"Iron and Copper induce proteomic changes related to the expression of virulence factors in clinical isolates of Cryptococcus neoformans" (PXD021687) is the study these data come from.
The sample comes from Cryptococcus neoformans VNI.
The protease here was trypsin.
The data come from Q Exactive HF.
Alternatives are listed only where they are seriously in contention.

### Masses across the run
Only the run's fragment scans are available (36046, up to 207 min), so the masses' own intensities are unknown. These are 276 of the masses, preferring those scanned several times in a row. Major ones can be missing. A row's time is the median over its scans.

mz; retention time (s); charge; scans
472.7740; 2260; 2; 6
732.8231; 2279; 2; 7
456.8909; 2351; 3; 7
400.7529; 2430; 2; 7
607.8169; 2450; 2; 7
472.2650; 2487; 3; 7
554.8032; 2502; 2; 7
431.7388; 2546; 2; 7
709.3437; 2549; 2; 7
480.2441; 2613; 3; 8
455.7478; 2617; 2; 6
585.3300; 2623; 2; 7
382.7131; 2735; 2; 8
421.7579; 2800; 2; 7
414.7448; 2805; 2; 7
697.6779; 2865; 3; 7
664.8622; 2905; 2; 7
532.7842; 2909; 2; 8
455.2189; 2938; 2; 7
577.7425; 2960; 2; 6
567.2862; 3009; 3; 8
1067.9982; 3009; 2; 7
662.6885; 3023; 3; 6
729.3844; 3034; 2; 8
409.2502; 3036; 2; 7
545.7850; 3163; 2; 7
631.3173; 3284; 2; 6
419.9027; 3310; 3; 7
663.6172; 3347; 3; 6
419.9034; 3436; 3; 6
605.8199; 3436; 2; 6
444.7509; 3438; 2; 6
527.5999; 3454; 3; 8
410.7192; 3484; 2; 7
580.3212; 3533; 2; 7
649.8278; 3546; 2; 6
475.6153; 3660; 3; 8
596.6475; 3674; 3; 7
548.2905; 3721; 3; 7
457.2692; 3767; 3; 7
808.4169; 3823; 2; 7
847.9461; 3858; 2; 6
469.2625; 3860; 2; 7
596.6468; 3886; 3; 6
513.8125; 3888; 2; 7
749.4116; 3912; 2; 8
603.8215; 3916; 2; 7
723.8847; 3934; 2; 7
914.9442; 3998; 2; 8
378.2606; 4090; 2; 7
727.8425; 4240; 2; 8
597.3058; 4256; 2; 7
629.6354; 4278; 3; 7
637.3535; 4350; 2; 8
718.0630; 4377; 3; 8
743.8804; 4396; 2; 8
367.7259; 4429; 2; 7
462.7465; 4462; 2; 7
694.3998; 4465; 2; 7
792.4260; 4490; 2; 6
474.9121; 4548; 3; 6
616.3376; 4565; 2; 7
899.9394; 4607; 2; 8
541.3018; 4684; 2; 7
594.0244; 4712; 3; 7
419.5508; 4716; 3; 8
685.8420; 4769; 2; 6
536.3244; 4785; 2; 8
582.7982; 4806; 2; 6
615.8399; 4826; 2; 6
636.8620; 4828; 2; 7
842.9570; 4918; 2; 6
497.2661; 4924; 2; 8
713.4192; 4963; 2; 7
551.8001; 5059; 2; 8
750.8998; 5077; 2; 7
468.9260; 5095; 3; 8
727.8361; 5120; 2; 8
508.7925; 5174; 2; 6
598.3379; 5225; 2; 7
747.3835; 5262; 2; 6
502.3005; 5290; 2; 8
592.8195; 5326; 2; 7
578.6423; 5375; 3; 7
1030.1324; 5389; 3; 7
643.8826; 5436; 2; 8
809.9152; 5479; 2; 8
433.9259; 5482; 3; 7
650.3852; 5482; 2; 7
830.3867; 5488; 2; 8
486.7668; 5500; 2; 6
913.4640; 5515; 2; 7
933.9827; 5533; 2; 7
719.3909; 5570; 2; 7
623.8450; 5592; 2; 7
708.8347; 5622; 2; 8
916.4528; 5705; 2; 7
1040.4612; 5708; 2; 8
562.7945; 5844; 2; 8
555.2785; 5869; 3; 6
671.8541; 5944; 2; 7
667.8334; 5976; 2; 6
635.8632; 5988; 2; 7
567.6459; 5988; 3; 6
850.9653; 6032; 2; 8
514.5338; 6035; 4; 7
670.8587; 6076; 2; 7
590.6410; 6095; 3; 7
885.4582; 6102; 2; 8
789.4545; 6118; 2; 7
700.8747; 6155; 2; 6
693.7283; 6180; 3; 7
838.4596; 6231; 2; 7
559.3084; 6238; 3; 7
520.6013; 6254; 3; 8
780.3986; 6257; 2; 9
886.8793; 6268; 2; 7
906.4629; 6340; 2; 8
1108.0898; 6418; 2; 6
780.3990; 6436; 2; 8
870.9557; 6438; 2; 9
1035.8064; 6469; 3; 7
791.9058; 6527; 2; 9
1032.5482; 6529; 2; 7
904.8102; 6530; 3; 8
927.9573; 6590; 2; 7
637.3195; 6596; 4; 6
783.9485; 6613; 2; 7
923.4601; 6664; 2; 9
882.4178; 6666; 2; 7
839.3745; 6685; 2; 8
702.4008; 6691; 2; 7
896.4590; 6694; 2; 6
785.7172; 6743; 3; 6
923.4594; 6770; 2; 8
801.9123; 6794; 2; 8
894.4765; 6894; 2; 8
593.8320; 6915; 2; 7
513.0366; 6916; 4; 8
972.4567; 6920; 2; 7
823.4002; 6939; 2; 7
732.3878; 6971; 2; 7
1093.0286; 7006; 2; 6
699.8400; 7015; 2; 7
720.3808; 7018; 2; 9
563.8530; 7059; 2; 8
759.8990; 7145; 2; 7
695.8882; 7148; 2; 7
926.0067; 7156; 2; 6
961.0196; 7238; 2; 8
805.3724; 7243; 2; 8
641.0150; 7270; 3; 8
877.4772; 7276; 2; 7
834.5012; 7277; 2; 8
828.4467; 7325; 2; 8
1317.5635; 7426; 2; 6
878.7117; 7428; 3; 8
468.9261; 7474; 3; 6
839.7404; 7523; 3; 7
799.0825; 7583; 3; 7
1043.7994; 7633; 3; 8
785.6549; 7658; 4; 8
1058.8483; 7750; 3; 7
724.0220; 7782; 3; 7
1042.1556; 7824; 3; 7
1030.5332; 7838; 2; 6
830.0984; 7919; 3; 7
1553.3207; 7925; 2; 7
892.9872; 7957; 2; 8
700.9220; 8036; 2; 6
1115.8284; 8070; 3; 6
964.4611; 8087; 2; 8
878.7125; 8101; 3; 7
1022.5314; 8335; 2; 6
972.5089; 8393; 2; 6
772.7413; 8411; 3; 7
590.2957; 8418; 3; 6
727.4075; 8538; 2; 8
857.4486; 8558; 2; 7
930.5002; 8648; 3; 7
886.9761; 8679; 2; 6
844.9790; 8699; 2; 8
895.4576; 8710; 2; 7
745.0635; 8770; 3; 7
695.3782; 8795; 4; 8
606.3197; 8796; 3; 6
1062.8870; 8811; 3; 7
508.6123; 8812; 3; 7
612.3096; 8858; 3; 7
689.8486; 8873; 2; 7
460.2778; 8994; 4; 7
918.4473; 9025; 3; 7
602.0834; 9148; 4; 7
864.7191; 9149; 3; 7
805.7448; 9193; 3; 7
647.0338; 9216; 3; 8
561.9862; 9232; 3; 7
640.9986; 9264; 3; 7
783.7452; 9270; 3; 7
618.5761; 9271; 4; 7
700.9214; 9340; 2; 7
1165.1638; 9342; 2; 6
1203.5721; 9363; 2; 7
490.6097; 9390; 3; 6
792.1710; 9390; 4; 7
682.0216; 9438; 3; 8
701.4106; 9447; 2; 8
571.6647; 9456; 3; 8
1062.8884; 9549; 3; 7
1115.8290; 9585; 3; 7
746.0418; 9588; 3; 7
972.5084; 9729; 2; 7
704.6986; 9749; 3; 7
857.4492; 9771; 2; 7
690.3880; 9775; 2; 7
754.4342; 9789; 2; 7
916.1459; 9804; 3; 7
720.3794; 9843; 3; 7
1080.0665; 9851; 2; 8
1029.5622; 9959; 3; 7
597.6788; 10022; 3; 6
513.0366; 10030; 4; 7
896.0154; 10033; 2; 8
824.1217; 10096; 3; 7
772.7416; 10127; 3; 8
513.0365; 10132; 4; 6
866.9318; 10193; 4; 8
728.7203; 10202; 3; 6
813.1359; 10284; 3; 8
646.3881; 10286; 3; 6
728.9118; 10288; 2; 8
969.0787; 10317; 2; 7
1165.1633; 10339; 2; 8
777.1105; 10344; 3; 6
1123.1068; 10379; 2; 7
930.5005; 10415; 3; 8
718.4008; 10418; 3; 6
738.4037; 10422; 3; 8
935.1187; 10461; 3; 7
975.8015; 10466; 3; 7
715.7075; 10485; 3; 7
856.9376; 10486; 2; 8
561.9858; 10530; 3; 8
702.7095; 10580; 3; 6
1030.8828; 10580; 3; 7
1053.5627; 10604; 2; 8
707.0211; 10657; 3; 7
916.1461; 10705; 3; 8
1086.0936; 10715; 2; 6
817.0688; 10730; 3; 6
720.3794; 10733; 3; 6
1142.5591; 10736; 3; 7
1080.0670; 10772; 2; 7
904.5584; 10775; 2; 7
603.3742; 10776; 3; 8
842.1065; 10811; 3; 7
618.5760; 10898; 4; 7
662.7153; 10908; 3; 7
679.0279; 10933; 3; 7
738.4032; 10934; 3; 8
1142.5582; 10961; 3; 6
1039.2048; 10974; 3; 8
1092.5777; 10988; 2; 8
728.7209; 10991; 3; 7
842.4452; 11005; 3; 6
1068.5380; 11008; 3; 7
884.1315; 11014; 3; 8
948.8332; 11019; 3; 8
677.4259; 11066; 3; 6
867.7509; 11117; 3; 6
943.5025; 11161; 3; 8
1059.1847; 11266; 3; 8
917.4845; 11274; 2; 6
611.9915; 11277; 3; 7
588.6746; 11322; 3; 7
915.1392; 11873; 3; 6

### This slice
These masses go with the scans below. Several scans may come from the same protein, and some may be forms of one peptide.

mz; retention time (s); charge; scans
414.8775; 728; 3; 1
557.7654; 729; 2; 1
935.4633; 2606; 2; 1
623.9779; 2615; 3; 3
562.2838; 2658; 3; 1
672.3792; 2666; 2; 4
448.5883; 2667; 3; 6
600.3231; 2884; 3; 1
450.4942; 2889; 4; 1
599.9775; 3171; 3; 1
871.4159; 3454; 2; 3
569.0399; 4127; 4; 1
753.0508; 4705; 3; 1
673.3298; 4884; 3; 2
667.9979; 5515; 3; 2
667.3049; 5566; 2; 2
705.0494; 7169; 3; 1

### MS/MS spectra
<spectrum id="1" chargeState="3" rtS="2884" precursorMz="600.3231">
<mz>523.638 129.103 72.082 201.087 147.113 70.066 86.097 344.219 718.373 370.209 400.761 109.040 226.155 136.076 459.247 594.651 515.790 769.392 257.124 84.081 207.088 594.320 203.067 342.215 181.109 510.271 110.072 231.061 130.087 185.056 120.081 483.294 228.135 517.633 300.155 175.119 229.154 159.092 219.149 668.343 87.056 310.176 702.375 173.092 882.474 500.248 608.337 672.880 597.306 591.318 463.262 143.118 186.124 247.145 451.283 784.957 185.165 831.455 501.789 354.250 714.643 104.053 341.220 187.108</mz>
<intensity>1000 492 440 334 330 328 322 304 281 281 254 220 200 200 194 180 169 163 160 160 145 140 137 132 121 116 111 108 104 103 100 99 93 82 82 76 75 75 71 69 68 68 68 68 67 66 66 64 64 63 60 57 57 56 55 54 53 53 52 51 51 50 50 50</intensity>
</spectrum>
Suggested sequence: DDPKKPVHLTAVMGYK 99%
Assignments: 70.066 imm. P; 72.082 imm. V; 84.081 imm. K-NH3; 86.097 imm. L/I; 104.053 imm. M; 110.072 imm. H; 129.103 y1-H2O; 130.087 y1-NH3; 136.076 imm. Y; 147.113 y1; 203.067 a2; 231.061 b2; 310.176 y2; 354.250 PKK internal; 459.247 b8++; 510.271 y9++; 515.790 b9++; 523.638 y14+++; 594.320 precursor-H2O+++; 594.651 precursor-NH3+++; 597.306 y5; 608.337 y11++; 668.343 y6; 769.392 y7; 784.957 y14++; 882.474 y8

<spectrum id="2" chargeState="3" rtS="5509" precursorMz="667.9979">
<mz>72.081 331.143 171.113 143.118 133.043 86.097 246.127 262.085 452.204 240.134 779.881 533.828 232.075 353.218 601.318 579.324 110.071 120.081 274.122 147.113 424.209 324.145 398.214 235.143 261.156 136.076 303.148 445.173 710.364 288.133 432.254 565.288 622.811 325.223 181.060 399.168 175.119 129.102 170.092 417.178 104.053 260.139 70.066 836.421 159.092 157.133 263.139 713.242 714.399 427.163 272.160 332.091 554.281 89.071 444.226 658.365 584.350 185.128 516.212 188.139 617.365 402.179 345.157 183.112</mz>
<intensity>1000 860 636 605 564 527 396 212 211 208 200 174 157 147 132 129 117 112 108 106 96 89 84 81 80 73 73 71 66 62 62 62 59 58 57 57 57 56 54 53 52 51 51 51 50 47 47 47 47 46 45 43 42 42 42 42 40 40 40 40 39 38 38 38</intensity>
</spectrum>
Suggested sequence: VAC(+57.02)IGAWHPSNVMFSVAR 99%
Assignments: 70.066 imm. P; 72.081 imm. V; 86.097 imm. L/I; 104.053 imm. M; 110.071 imm. H; 120.081 imm. F; 133.043 imm. C(cam); 143.118 a2; 159.092 imm. W; 171.113 b2; 175.119 y1; 232.075 AC(+57.02) internal; 246.127 C(+57.02)I-CO internal; 274.122 C(+57.02)I internal; 303.148 a3; 324.145 WH internal; 331.143 b3; 345.157 AC(+57.02)I internal; 402.179 AC(+57.02)IG internal; 432.254 y4; 444.226 b4; 452.204 GAWH internal; 554.281 y10++; 579.324 y5; 622.811 y11++; 710.364 y6; 779.881 y14++; 836.421 y15++

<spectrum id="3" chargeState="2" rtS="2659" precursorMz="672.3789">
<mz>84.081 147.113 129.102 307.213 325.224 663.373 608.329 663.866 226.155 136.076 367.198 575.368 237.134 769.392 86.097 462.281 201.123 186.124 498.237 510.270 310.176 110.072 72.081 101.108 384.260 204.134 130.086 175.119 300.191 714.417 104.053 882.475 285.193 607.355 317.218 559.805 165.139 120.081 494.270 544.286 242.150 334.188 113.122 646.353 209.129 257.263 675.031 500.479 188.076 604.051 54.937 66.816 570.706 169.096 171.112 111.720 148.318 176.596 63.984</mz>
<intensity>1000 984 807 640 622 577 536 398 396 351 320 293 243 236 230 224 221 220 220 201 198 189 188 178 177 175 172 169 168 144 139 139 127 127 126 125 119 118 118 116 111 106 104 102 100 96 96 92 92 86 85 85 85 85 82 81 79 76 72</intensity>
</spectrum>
Against scan 1, this peptide measures about 455.20 Da lighter. The peaks in common include scan 1's y1, y2, y7, y8, y9++ and y11++.
Suggested sequence: KPVHLTAVMGYK 99%
Assignments: 72.081 imm. V; 84.081 imm. K-NH3; 86.097 imm. L/I; 101.108 a1; 104.053 imm. M; 110.072 imm. H; 129.102 y1-H2O; 130.086 y1-NH3; 136.076 imm. Y; 147.113 y1; 171.112 AV internal; 209.129 b2-NH3; 226.155 b2; 237.134 VH internal; 307.213 b3-H2O; 310.176 y2; 325.224 b3; 334.188 PVH internal; 367.198 y3; 462.281 b4; 498.237 y4; 510.270 y9++; 559.805 y10++; 575.368 b5; 608.329 y11++; 663.373 precursor-H2O++; 663.866 precursor-NH3++; 769.392 y7; 882.475 y8

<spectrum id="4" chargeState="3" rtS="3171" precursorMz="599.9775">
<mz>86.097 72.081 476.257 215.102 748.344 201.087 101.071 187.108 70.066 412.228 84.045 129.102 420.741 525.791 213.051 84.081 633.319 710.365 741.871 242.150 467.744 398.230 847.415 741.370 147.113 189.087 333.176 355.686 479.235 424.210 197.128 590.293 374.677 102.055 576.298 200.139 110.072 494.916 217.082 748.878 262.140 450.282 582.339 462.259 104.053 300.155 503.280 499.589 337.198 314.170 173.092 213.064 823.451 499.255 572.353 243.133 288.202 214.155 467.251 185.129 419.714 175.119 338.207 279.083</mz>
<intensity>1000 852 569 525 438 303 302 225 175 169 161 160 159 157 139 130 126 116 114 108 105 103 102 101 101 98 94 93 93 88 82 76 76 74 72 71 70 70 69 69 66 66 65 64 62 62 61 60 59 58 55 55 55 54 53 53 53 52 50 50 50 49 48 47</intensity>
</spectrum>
Suggested sequence: KAHLMEIQVN(+0.98)GGSVADK 99%
Assignments: 72.081 imm. V; 84.045 imm. E-H2O; 84.081 imm. K-NH3; 86.097 imm. L/I; 101.071 imm. Q; 102.055 imm. E; 104.053 imm. M; 110.072 imm. H; 129.102 y1-H2O; 147.113 y1; 187.108 SV internal; 200.139 b2; 214.155 IQ-CO internal; 215.102 VN(+0.98) internal; 242.150 IQ internal; 243.133 EI internal; 262.140 y2; 333.176 y3; 337.198 b3; 355.686 b6++; 374.677 y8++; 412.228 b7++; 424.210 y9++; 450.282 b4; 467.251 b8-H2O++; 467.744 b8-NH3++; 476.257 b8++; 479.235 y10-H2O++; 525.791 b9++; 576.298 y6; 633.319 y7; 710.365 b6; 748.344 y8; 823.451 b7; 847.415 y9

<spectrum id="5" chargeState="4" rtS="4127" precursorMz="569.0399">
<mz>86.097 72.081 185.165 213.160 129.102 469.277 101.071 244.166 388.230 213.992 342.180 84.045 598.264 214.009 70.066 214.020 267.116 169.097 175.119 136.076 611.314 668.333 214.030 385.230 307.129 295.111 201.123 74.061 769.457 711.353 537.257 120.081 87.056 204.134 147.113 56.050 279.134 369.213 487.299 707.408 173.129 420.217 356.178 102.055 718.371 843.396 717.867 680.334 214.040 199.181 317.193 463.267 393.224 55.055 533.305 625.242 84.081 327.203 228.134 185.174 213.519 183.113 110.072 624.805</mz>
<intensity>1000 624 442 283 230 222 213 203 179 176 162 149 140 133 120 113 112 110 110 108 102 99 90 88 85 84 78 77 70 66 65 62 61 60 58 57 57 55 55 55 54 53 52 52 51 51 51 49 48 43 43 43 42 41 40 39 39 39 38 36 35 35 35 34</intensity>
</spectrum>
Suggested sequence: AHLM(+15.99)EIQVNGGSVADKVDFAR 90%
Assignments: 72.081 imm. V; 84.045 imm. E-H2O; 84.081 imm. K-NH3; 86.097 imm. L/I; 87.056 imm. N; 101.071 imm. Q; 102.055 imm. E; 110.072 imm. H; 120.081 imm. F; 175.119 y1; 356.178 b6++; 393.224 y3; 598.264 b5; 611.314 y12++; 668.333 y13++; 711.353 b6; 717.867 y14++; 718.371 y14++ iso1

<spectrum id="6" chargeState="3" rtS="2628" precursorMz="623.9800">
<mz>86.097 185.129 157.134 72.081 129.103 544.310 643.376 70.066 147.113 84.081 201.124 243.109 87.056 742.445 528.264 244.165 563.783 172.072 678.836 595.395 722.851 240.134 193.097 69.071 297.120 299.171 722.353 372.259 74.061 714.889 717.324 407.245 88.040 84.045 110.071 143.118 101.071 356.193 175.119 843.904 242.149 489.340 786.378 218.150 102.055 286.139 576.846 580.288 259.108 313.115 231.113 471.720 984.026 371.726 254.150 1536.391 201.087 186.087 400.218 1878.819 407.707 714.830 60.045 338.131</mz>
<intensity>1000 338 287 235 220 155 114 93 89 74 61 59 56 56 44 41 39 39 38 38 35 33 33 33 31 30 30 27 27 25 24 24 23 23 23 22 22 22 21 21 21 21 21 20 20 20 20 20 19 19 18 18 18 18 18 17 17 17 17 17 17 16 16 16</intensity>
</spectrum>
Suggested sequence: IANGASGSSGSTEFDLTKK 90%
Assignments: 60.045 imm. S; 74.061 y1++; 84.045 imm. E-H2O; 84.081 imm. K-NH3; 86.097 imm. L/I; 87.056 imm. N; 88.040 imm. D; 102.055 imm. E; 129.103 y1-H2O; 147.113 y1; 157.134 a2; 172.072 NG internal; 185.129 b2; 186.087 AN internal; 243.109 ANG internal; 299.171 b3; 356.193 b4; 489.340 y4; 678.836 y13++; 722.353 y14++; 722.851 y14++ iso1; 786.378 y16++
Probably mixed in: KEMAEQPGALAVVGDKPK (3+, m/z 623.34): 244.165 y2; 372.259 y3; 544.310 y5; 643.376 y6; 717.324 b6; 742.445 y7

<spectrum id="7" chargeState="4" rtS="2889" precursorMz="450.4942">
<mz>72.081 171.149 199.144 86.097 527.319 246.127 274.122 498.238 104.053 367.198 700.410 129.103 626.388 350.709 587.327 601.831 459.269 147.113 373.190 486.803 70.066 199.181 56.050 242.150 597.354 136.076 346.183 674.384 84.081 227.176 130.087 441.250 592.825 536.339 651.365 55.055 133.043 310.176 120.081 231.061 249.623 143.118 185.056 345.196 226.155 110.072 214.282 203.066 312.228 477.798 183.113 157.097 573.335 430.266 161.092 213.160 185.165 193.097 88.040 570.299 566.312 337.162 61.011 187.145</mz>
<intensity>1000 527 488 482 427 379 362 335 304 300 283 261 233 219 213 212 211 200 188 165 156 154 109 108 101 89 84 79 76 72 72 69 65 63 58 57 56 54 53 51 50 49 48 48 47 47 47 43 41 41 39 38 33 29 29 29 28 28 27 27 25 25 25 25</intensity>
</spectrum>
Same neutral mass as scan 1, at another charge and at about the same time. Shared peaks include that scan's b2, y1 and y2.
Suggested sequence: DDPKKPVHLTAVMGYK 90%
Assignments: 70.066 imm. P; 72.081 imm. V; 84.081 imm. K-NH3; 86.097 imm. L/I; 88.040 a1; 104.053 imm. M; 110.072 imm. H; 129.103 y1-H2O; 130.087 y1-NH3; 136.076 imm. Y; 147.113 y1; 203.066 a2; 231.061 b2; 249.623 y4++; 310.176 y2; 367.198 y3; 498.238 y4; 566.312 b10++; 592.825 b11-H2O++; 601.831 b11++; 651.365 b12++
Probably mixed in: VVIQLNGR (2+, m/z 449.78): 199.144 b2; 312.228 b3; 346.183 y3; 459.269 y4; 587.327 y5; 700.410 y6

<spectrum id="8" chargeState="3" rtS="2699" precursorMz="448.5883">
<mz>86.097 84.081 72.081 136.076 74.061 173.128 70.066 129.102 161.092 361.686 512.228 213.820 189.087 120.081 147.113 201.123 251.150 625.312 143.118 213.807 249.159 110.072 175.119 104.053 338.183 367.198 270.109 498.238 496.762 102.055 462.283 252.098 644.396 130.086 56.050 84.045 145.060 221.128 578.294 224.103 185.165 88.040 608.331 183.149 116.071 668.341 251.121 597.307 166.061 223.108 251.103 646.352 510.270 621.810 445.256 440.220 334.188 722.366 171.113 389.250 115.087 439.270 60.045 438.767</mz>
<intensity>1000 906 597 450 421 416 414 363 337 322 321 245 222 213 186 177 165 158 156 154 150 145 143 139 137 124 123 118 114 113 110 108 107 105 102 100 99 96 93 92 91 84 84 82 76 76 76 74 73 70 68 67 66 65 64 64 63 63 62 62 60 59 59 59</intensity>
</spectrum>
Same neutral mass as scan 3, in a different charge state. Shared peaks include scan 3's b4, y1, y3, y4, y9++ and y11++.
Suggested sequence: KPVHLTAVMGYK 99%
Assignments: 70.066 imm. P; 72.081 imm. V; 74.061 y1++; 84.081 imm. K-NH3; 86.097 imm. L/I; 104.053 imm. M; 110.072 imm. H; 129.102 y1-H2O; 130.086 y1-NH3; 136.076 imm. Y; 147.113 y1; 334.188 PVH internal; 367.198 y3; 445.256 b4-NH3; 462.283 b4; 498.238 y4; 510.270 y9++; 597.307 y5; 608.331 y11++; 668.341 y6

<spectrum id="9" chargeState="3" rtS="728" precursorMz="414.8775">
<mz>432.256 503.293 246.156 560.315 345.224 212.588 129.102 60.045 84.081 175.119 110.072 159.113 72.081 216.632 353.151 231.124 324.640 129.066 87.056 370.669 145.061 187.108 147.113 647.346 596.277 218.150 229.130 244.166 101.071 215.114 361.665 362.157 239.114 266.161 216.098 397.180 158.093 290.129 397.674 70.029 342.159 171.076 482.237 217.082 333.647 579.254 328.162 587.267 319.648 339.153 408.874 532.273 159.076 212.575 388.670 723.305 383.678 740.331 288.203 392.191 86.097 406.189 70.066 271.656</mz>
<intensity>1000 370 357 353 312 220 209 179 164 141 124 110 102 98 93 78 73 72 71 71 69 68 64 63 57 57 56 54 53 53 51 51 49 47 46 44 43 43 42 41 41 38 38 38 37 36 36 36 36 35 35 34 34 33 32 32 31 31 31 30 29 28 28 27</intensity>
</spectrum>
Suggested sequence: KHSENSGASVAR 99%
Assignments: 60.045 imm. S; 72.081 imm. V; 84.081 imm. K-NH3; 87.056 imm. N; 101.071 GA-CO internal; 110.072 imm. H; 129.066 GA internal; 145.061 SG internal; 158.093 y1-NH3; 159.076 AS internal; 159.113 SV-CO internal; 175.119 y1; 187.108 SV internal; 216.098 SGA internal; 216.632 y4++; 217.082 SE internal; 229.130 y2-NH3; 246.156 y2; 266.161 b2; 271.656 y6-H2O++; 290.129 b5-NH3++; 333.647 b6-NH3++; 342.159 b6++; 345.224 y3; 361.665 b7-H2O++; 362.157 b7-NH3++; 370.669 b7++; 397.180 b8-H2O++; 397.674 b8-NH3++; 406.189 b8++; 408.874 precursor-H2O+++; 432.256 y4; 482.237 b4; 503.293 y5; 560.315 y6; 579.254 b5-NH3; 596.277 b5; 647.346 y7; 723.305 b7-NH3; 740.331 b7

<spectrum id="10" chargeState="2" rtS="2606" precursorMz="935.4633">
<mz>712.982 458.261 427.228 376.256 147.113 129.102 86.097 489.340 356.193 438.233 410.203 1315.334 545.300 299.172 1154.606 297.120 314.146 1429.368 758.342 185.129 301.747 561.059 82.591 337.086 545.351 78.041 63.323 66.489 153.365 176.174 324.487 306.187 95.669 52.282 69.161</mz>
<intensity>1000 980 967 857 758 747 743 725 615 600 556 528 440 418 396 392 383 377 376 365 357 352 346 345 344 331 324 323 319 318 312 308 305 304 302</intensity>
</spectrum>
Same neutral mass as scan 6, at another charge and at about the same time. Shared peaks include that scan's b2, b3, b4, y1 and y4.
Suggested sequence: IANGASGSSGSTEFDLTKK 90%
Assignments: 86.097 imm. L/I; 129.102 y1-H2O; 147.113 y1; 185.129 b2; 299.172 b3; 314.146 ANGA internal; 356.193 b4; 376.256 y3; 410.203 b5-NH3; 427.228 b5; 458.261 DLTK internal; 489.340 y4

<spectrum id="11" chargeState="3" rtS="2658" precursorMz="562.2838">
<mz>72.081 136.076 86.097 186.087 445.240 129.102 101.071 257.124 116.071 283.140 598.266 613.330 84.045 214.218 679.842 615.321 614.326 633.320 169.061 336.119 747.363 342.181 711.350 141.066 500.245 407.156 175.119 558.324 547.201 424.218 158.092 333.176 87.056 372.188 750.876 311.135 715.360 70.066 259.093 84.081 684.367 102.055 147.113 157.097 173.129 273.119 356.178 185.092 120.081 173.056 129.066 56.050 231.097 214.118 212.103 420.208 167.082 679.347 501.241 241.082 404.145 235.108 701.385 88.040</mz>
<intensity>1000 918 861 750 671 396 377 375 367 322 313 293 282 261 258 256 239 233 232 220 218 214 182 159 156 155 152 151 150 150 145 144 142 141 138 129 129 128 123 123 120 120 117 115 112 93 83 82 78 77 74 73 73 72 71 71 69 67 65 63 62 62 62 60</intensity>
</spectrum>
Compared with scan 5, the neutral mass is about 588.30 Da lighter. Recurring here: scan 5's b5, b6 and b6++.
Suggested sequence: AHLM(+15.99)EIQVNGGSVADK 90%
Assignments: 72.081 imm. V; 84.045 imm. E-H2O; 84.081 imm. K-NH3; 86.097 imm. L/I; 87.056 imm. N; 88.040 imm. D; 101.071 imm. Q; 102.055 imm. E; 129.102 y1-H2O; 147.113 y1; 333.176 y3; 356.178 b6++; 420.208 b7++; 598.266 b5; 633.320 y7; 711.350 b6; 747.363 y8

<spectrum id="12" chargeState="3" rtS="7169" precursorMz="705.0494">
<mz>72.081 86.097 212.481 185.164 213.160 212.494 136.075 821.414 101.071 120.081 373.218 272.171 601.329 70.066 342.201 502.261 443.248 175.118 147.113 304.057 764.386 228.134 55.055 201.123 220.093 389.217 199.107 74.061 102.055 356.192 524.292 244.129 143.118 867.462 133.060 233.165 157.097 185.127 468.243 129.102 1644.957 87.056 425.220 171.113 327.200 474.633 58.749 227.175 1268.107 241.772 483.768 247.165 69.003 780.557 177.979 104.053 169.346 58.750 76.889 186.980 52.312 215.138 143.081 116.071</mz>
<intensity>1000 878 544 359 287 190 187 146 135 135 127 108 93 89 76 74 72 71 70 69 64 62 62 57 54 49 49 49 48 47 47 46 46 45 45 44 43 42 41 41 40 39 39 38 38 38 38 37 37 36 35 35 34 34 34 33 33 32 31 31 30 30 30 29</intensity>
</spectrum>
Suggested sequence: VIETPPMVVVGAVGYVETPR 99%
Assignments: 70.066 imm. P; 72.081 imm. V; 74.061 imm. T; 86.097 imm. L/I; 102.055 imm. E; 104.053 imm. M; 129.102 VG-CO internal; 136.075 imm. Y; 143.118 AV-CO internal; 157.097 VG internal; 171.113 AV internal; 175.118 y1; 185.164 a2; 199.107 TP internal; 213.160 b2; 228.134 VGA internal; 272.171 y2; 327.200 VVGA internal; 342.201 b3; 356.192 y3-NH3; 373.218 y3; 425.220 PPMV internal; 443.248 b4; 502.261 y4; 524.292 PPMVV internal; 601.329 y5; 764.386 y6; 821.414 y7; 867.462 b8

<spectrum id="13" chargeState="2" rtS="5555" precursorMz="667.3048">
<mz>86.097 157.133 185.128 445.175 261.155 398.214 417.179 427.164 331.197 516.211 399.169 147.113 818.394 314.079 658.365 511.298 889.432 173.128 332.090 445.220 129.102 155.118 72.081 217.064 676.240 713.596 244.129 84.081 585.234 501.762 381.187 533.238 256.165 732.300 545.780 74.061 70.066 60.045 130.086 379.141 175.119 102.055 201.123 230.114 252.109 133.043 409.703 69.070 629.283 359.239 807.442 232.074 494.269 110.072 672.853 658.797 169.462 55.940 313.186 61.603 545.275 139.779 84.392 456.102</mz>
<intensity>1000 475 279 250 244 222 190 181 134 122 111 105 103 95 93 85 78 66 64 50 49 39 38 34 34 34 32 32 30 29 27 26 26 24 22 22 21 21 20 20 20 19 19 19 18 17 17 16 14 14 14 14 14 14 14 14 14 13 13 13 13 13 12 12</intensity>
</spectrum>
Suggested sequence: no reliable match

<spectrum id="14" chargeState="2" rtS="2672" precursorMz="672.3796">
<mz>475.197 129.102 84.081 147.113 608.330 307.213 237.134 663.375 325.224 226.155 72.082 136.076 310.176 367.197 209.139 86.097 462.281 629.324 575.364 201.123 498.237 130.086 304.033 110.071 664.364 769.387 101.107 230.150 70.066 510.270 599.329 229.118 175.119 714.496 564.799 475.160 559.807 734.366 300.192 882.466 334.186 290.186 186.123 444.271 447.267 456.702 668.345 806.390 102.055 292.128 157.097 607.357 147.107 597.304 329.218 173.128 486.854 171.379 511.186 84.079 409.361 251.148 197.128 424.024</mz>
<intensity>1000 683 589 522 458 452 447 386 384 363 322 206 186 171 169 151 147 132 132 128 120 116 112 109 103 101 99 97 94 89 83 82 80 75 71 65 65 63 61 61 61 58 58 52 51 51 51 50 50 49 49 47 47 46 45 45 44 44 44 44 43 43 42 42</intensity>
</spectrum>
Same precursor as scan 3 and at about the same time. Shared peaks include scan 3's y2, y3, y4, y7, y8, y9++, y10++ and y11++.
Suggested sequence: KPVHLTAVMGYK 99%
Assignments: 70.066 imm. P; 72.082 imm. V; 84.081 imm. K-NH3; 86.097 imm. L/I; 101.107 a1; 110.071 imm. H; 129.102 y1-H2O; 130.086 y1-NH3; 136.076 imm. Y; 147.113 y1; 197.128 PV internal; 209.139 VH-CO internal; 226.155 b2; 237.134 VH internal; 251.148 HL internal; 307.213 b3-H2O; 310.176 y2; 325.224 b3; 334.186 PVH internal; 367.197 y3; 444.271 b4-H2O; 462.281 b4; 498.237 y4; 510.270 y9++; 559.807 y10++; 575.364 b5; 597.304 y5; 599.329 b11++; 608.330 y11++; 663.375 precursor-H2O++; 668.345 y6; 769.387 y7; 882.466 y8

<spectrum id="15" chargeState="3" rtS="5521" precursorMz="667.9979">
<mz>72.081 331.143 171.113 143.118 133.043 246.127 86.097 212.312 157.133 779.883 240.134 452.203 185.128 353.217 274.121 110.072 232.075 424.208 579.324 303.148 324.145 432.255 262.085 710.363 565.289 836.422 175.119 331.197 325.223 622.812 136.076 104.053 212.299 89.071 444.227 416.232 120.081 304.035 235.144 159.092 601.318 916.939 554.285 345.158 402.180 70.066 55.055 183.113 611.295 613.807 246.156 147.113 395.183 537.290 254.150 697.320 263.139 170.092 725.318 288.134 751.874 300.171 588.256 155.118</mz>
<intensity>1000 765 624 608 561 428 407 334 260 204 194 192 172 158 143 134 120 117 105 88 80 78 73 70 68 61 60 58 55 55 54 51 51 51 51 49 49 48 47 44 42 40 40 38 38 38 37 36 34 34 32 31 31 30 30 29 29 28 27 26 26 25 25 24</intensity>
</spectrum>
The same precursor as scan 2 and at about the same time. Recurring here: that scan's y1, y4, y5, y6, y10++, y11++, y14++ and y15++.
Suggested sequence: VAC(+57.02)IGAWHPSNVMFSVAR 99%
Assignments: 70.066 imm. P; 72.081 imm. V; 86.097 imm. L/I; 104.053 imm. M; 110.072 imm. H; 120.081 imm. F; 133.043 imm. C(cam); 143.118 a2; 159.092 imm. W; 171.113 b2; 175.119 y1; 232.075 AC(+57.02) internal; 246.127 C(+57.02)I-CO internal; 246.156 y2; 274.121 C(+57.02)I internal; 303.148 a3; 324.145 WH internal; 331.143 b3; 345.158 AC(+57.02)I internal; 395.183 AWH internal; 402.180 AC(+57.02)IG internal; 416.232 a4; 432.255 y4; 444.227 b4; 452.203 GAWH internal; 554.285 y10++; 579.324 y5; 611.295 y16+++; 613.807 y11-H2O++; 622.812 y11++; 710.363 y6; 779.883 y14++; 836.422 y15++

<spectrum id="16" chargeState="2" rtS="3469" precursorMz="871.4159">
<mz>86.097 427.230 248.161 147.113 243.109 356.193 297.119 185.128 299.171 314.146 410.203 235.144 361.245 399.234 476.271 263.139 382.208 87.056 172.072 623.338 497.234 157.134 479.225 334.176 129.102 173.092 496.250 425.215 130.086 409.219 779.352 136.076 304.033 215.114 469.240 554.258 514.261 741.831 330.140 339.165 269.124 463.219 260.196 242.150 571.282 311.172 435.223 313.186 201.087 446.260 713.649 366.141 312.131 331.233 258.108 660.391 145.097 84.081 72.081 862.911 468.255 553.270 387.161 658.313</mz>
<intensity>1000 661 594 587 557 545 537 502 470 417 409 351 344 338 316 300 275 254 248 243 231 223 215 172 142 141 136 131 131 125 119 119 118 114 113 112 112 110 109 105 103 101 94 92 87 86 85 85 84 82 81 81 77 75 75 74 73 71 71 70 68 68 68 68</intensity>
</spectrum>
Against scan 10, this peptide measures about 128.09 Da lighter. Shared peaks include scan 10's b2, b3, b4, b5 and y1. Shifted by that mass: that scan's y3 to 248.161 (y2 here), y4 to 361.245 (y3 here).
Suggested sequence: IANGASGSSGSTEFDLTK 99%
Assignments: 84.081 imm. K-NH3; 86.097 imm. L/I; 87.056 imm. N; 129.102 y1-H2O; 130.086 y1-NH3; 147.113 y1; 157.134 a2; 172.072 NG internal; 185.128 b2; 243.109 ANG internal; 248.161 y2; 299.171 b3; 314.146 ANGA internal; 330.140 NGAS internal; 339.165 b4-NH3; 356.193 b4; 361.245 y3; 399.234 a5; 409.219 b5-H2O; 410.203 b5-NH3; 427.230 b5; 476.271 y4; 496.250 b6-H2O; 497.234 b6-NH3; 514.261 b6; 553.270 b7-H2O; 554.258 b7-NH3; 571.282 b7; 623.338 y5; 658.313 b8; 779.352 y16++

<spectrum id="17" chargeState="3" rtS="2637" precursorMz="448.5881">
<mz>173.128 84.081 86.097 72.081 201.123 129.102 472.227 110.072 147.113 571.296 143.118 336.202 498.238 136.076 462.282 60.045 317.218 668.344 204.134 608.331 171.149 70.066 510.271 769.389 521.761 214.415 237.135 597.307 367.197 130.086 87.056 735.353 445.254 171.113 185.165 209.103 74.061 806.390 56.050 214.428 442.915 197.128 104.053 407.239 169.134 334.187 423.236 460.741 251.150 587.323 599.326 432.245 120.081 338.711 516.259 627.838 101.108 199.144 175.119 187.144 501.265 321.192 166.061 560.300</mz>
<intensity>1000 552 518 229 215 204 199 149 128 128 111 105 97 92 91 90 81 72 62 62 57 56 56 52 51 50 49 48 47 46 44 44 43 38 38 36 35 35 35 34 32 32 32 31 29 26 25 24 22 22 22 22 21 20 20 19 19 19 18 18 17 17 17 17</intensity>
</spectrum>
The same precursor as scan 8. The peaks in common include that scan's y1, y1++, y3, y4, y5, y6, y9++ and y11++.
Suggested sequence: KPVHLTAVMGYK 99%
Assignments: 70.066 imm. P; 72.081 imm. V; 74.061 y1++; 84.081 imm. K-NH3; 86.097 imm. L/I; 101.108 a1; 104.053 imm. M; 110.072 imm. H; 129.102 y1-H2O; 130.086 y1-NH3; 136.076 imm. Y; 147.113 y1; 334.187 PVH internal; 338.711 b6++; 367.197 y3; 423.236 HLTA internal; 442.915 precursor-NH3+++; 445.254 b4-NH3; 462.282 b4; 498.238 y4; 501.265 y9-H2O++; 510.271 y9++; 597.307 y5; 599.326 b11++; 608.331 y11++; 668.344 y6; 769.389 y7
Probably mixed in: SLVVHASTDDLGK (3+, m/z 447.91): 201.123 b2; 204.134 y2; 317.218 y3; 432.245 y4; 735.353 y7; 806.390 y8

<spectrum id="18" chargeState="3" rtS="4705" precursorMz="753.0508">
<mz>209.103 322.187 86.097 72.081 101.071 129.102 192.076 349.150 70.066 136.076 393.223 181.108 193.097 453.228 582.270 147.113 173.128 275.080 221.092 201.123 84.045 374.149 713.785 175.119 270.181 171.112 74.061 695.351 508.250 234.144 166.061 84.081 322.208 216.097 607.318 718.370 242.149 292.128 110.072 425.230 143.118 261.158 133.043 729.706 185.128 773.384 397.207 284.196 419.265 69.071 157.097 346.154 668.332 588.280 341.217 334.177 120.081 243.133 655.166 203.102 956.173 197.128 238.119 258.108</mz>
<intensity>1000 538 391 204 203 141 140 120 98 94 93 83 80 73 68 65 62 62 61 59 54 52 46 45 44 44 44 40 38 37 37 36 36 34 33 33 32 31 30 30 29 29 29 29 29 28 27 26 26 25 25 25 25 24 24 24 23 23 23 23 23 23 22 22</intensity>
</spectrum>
Compared with scan 5, the neutral mass is about 16.00 Da lighter. Shared peaks include that scan's y1, y3 and y13++. Shifted by that mass: scan 5's b5 to 582.270, b6 to 695.351.
Suggested sequence: AHLMEIQVNGGSVADKVDFAR 99%
Assignments: 72.081 imm. V; 84.045 imm. E-H2O; 84.081 imm. K-NH3; 86.097 imm. L/I; 101.071 imm. Q; 110.072 imm. H; 120.081 imm. F; 143.118 VA-CO internal; 171.112 VA internal; 175.119 y1; 181.108 a2; 209.103 b2; 242.149 IQ internal; 243.133 EI internal; 322.187 b3; 341.217 IQV internal; 393.223 y3; 425.230 a4; 453.228 b4; 508.250 y4; 582.270 b5; 607.318 y5; 668.332 y13++; 695.351 b6; 773.384 y15-NH3++

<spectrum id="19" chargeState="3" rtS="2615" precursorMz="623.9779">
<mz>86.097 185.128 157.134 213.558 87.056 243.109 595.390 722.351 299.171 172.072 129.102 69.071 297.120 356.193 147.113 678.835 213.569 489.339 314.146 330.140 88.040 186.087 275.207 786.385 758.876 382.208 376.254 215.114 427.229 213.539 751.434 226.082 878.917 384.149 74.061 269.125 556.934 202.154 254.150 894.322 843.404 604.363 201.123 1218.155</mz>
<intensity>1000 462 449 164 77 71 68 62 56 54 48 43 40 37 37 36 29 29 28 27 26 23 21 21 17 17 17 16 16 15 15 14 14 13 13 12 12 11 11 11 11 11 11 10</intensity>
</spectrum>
The same neutral mass as scan 10, at another charge and at about the same time. Recurring here: scan 10's b2, b3, b4, b5, y1, y3 and y4.
Suggested sequence: IANGASGSSGSTEFDLTKK 99%
Assignments: 74.061 y1++; 86.097 imm. L/I; 87.056 imm. N; 88.040 imm. D; 129.102 y1-H2O; 147.113 y1; 157.134 a2; 172.072 NG internal; 185.128 b2; 186.087 AN internal; 243.109 ANG internal; 275.207 y2; 299.171 b3; 314.146 ANGA internal; 330.140 NGAS internal; 356.193 b4; 376.254 y3; 427.229 b5; 489.339 y4; 604.363 y5; 678.835 y13++; 722.351 y14++; 751.434 y6; 786.385 y16++; 843.404 y17++; 878.917 y18++

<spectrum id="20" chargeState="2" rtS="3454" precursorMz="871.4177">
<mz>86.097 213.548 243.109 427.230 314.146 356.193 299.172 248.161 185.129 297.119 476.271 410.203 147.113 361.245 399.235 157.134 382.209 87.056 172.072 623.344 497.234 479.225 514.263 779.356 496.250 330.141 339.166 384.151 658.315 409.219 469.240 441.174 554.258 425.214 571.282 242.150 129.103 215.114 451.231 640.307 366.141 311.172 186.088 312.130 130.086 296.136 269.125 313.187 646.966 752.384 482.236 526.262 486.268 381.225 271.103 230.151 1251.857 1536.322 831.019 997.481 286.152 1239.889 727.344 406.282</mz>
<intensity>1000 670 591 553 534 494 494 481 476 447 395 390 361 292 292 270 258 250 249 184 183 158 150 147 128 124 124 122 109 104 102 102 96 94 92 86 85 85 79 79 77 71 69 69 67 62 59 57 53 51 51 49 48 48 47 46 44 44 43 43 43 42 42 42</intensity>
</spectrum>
Same precursor as scan 16 and at about the same time. Shared peaks include scan 16's b7, b8, y1, y2, y3, y4, y5 and y16++.
Suggested sequence: IANGASGSSGSTEFDLTK 99%
Assignments: 86.097 imm. L/I; 87.056 imm. N; 129.103 y1-H2O; 130.086 y1-NH3; 147.113 y1; 157.134 a2; 172.072 NG internal; 185.129 b2; 186.088 AN internal; 230.151 y2-H2O; 243.109 ANG internal; 248.161 y2; 299.172 b3; 314.146 ANGA internal; 330.141 NGAS internal; 339.166 b4-NH3; 356.193 b4; 361.245 y3; 399.235 a5; 409.219 b5-H2O; 410.203 b5-NH3; 427.230 b5; 476.271 y4; 486.268 a6; 496.250 b6-H2O; 497.234 b6-NH3; 514.263 b6; 554.258 b7-NH3; 571.282 b7; 623.344 y5; 640.307 b8-H2O; 658.315 b8; 727.344 b9-H2O; 752.384 y6; 779.356 y16++; 997.481 y9

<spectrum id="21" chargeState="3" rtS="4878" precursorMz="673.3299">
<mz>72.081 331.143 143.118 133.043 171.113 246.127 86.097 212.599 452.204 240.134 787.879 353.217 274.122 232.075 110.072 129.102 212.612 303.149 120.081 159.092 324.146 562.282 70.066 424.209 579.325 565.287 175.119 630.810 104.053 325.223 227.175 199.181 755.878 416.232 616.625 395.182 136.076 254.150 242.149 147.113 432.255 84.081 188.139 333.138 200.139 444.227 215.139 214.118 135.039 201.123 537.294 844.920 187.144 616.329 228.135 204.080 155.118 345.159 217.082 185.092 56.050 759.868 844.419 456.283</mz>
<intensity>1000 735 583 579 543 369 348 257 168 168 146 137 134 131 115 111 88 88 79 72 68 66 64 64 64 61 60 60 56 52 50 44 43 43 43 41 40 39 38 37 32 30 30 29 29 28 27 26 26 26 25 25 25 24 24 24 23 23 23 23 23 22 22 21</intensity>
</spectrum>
Compared with scan 2, the neutral mass is about 16.00 Da heavier. Recurring here: scan 2's b2, b3, b4, y1, y4 and y5. Shifted by that mass, divided by the ion's charge: scan 2's y10++ to 562.282, y11++ to 630.810, y14++ to 787.879, y15++ to 844.419.
Suggested sequence: VAC(+57.02)IGAWHPSNVM(+15.99)FSVAR 90%
Assignments: 70.066 imm. P; 72.081 imm. V; 86.097 imm. L/I; 104.053 imm. M; 110.072 imm. H; 120.081 imm. F; 133.043 imm. C(cam); 143.118 a2; 159.092 imm. W; 171.113 b2; 175.119 y1; 185.092 PS internal; 204.080 AC(+57.02)-CO internal; 214.118 NV internal; 232.075 AC(+57.02) internal; 242.149 IGA internal; 246.127 C(+57.02)I-CO internal; 274.122 C(+57.02)I internal; 303.149 a3; 324.146 WH internal; 331.143 b3; 345.159 AC(+57.02)I internal; 395.182 AWH internal; 416.232 a4; 432.255 y4; 444.227 b4; 452.204 GAWH internal; 562.282 y10++; 579.325 y5; 616.625 y16+++; 630.810 y11++; 755.878 y14-CH4SO++; 787.879 y14++; 844.419 y15++; 844.920 y15++ iso1

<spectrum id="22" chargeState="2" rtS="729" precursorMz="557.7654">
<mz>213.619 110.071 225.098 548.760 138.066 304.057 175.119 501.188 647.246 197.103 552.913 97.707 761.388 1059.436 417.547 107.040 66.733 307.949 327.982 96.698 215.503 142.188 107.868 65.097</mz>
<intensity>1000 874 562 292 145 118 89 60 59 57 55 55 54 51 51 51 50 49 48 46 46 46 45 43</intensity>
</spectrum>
Suggested sequence: HSENSGASVAR 90%
Assignments: 110.071 imm. H; 175.119 y1; 197.103 a2; 225.098 b2; 548.760 precursor-H2O++; 761.388 y8

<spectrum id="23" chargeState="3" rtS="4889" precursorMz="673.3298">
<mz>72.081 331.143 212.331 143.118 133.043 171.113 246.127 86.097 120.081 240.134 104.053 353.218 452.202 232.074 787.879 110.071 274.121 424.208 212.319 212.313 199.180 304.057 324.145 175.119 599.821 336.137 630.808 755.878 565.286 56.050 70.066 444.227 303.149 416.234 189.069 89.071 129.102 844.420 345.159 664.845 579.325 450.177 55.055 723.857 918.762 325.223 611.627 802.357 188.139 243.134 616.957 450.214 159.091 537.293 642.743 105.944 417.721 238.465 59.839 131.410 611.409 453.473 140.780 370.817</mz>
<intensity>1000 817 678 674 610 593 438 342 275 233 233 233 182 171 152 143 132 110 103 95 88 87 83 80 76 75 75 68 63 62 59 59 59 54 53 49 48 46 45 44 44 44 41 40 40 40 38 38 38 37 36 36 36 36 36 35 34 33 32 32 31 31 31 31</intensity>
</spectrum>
Same precursor as scan 21 and at about the same time. The peaks in common include that scan's b2, b3, b4, y1, y5, y11++, y14++ and y15++.
Suggested sequence: VAC(+57.02)IGAWHPSNVM(+15.99)FSVAR 90%
Assignments: 70.066 imm. P; 72.081 imm. V; 86.097 imm. L/I; 104.053 imm. M; 110.071 imm. H; 120.081 imm. F; 133.043 imm. C(cam); 143.118 a2; 159.091 imm. W; 171.113 b2; 175.119 y1; 232.074 AC(+57.02) internal; 246.127 C(+57.02)I-CO internal; 274.121 C(+57.02)I internal; 303.149 a3; 324.145 WH internal; 331.143 b3; 345.159 AC(+57.02)I internal; 416.234 a4; 444.227 b4; 452.202 GAWH internal; 579.325 y5; 630.808 y11++; 755.878 y14-CH4SO++; 787.879 y14++; 844.420 y15++

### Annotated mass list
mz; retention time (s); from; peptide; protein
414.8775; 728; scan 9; KHSENSGASVAR; Large subunit ribosomal protein L3 (J9VXE8)
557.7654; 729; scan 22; HSENSGASVAR; Large subunit ribosomal protein L3 (J9VXE8)
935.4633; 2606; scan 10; IANGASGSSGSTEFDLTKK; Large subunit ribosomal protein L3 (J9VXE8)
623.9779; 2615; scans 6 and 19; IANGASGSSGSTEFDLTKK; Large subunit ribosomal protein L3 (J9VXE8)
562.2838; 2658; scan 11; AHLM(+15.99)EIQVNGGSVADK; Large subunit ribosomal protein L3 (J9VXE8)
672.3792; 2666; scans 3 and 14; KPVHLTAVMGYK; Large subunit ribosomal protein L3 (J9VXE8)
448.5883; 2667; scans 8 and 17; KPVHLTAVMGYK; Large subunit ribosomal protein L3 (J9VXE8)
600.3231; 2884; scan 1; DDPKKPVHLTAVMGYK; Large subunit ribosomal protein L3 (J9VXE8)
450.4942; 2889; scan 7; DDPKKPVHLTAVMGYK; Large subunit ribosomal protein L3 (J9VXE8)
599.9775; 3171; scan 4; KAHLMEIQVN(+0.98)GGSVADK; Large subunit ribosomal protein L3 (J9VXE8)
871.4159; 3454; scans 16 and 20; IANGASGSSGSTEFDLTK; Large subunit ribosomal protein L3 (J9VXE8)
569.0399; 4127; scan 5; AHLM(+15.99)EIQVNGGSVADKVDFAR; Large subunit ribosomal protein L3 (J9VXE8)
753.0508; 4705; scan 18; AHLMEIQVNGGSVADKVDFAR; Large subunit ribosomal protein L3 (J9VXE8)
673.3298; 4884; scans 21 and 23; VAC(+57.02)IGAWHPSNVM(+15.99)FSVAR; Large subunit ribosomal protein L3 (J9VXE8)
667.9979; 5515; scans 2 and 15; VAC(+57.02)IGAWHPSNVMFSVAR; Large subunit ribosomal protein L3 (J9VXE8)
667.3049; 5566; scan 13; unassigned; -
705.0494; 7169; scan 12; VIETPPMVVVGAVGYVETPR; Large subunit ribosomal protein L3 (J9VXE8)

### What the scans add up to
- Scans 1, 2, 3, 4, 5, 6, 7, 8, 9, 10, 11, 12, 14, 15, 16, 17, 18, 19, 20, 21, 22 and 23: 11 peptides of Large subunit ribosomal protein L3 (CNAG_01884, J9VXE8). These scans cover residues 35-50, 78-97, 136-147, 176-197, 250-267 and 286-304 of its 390 residues.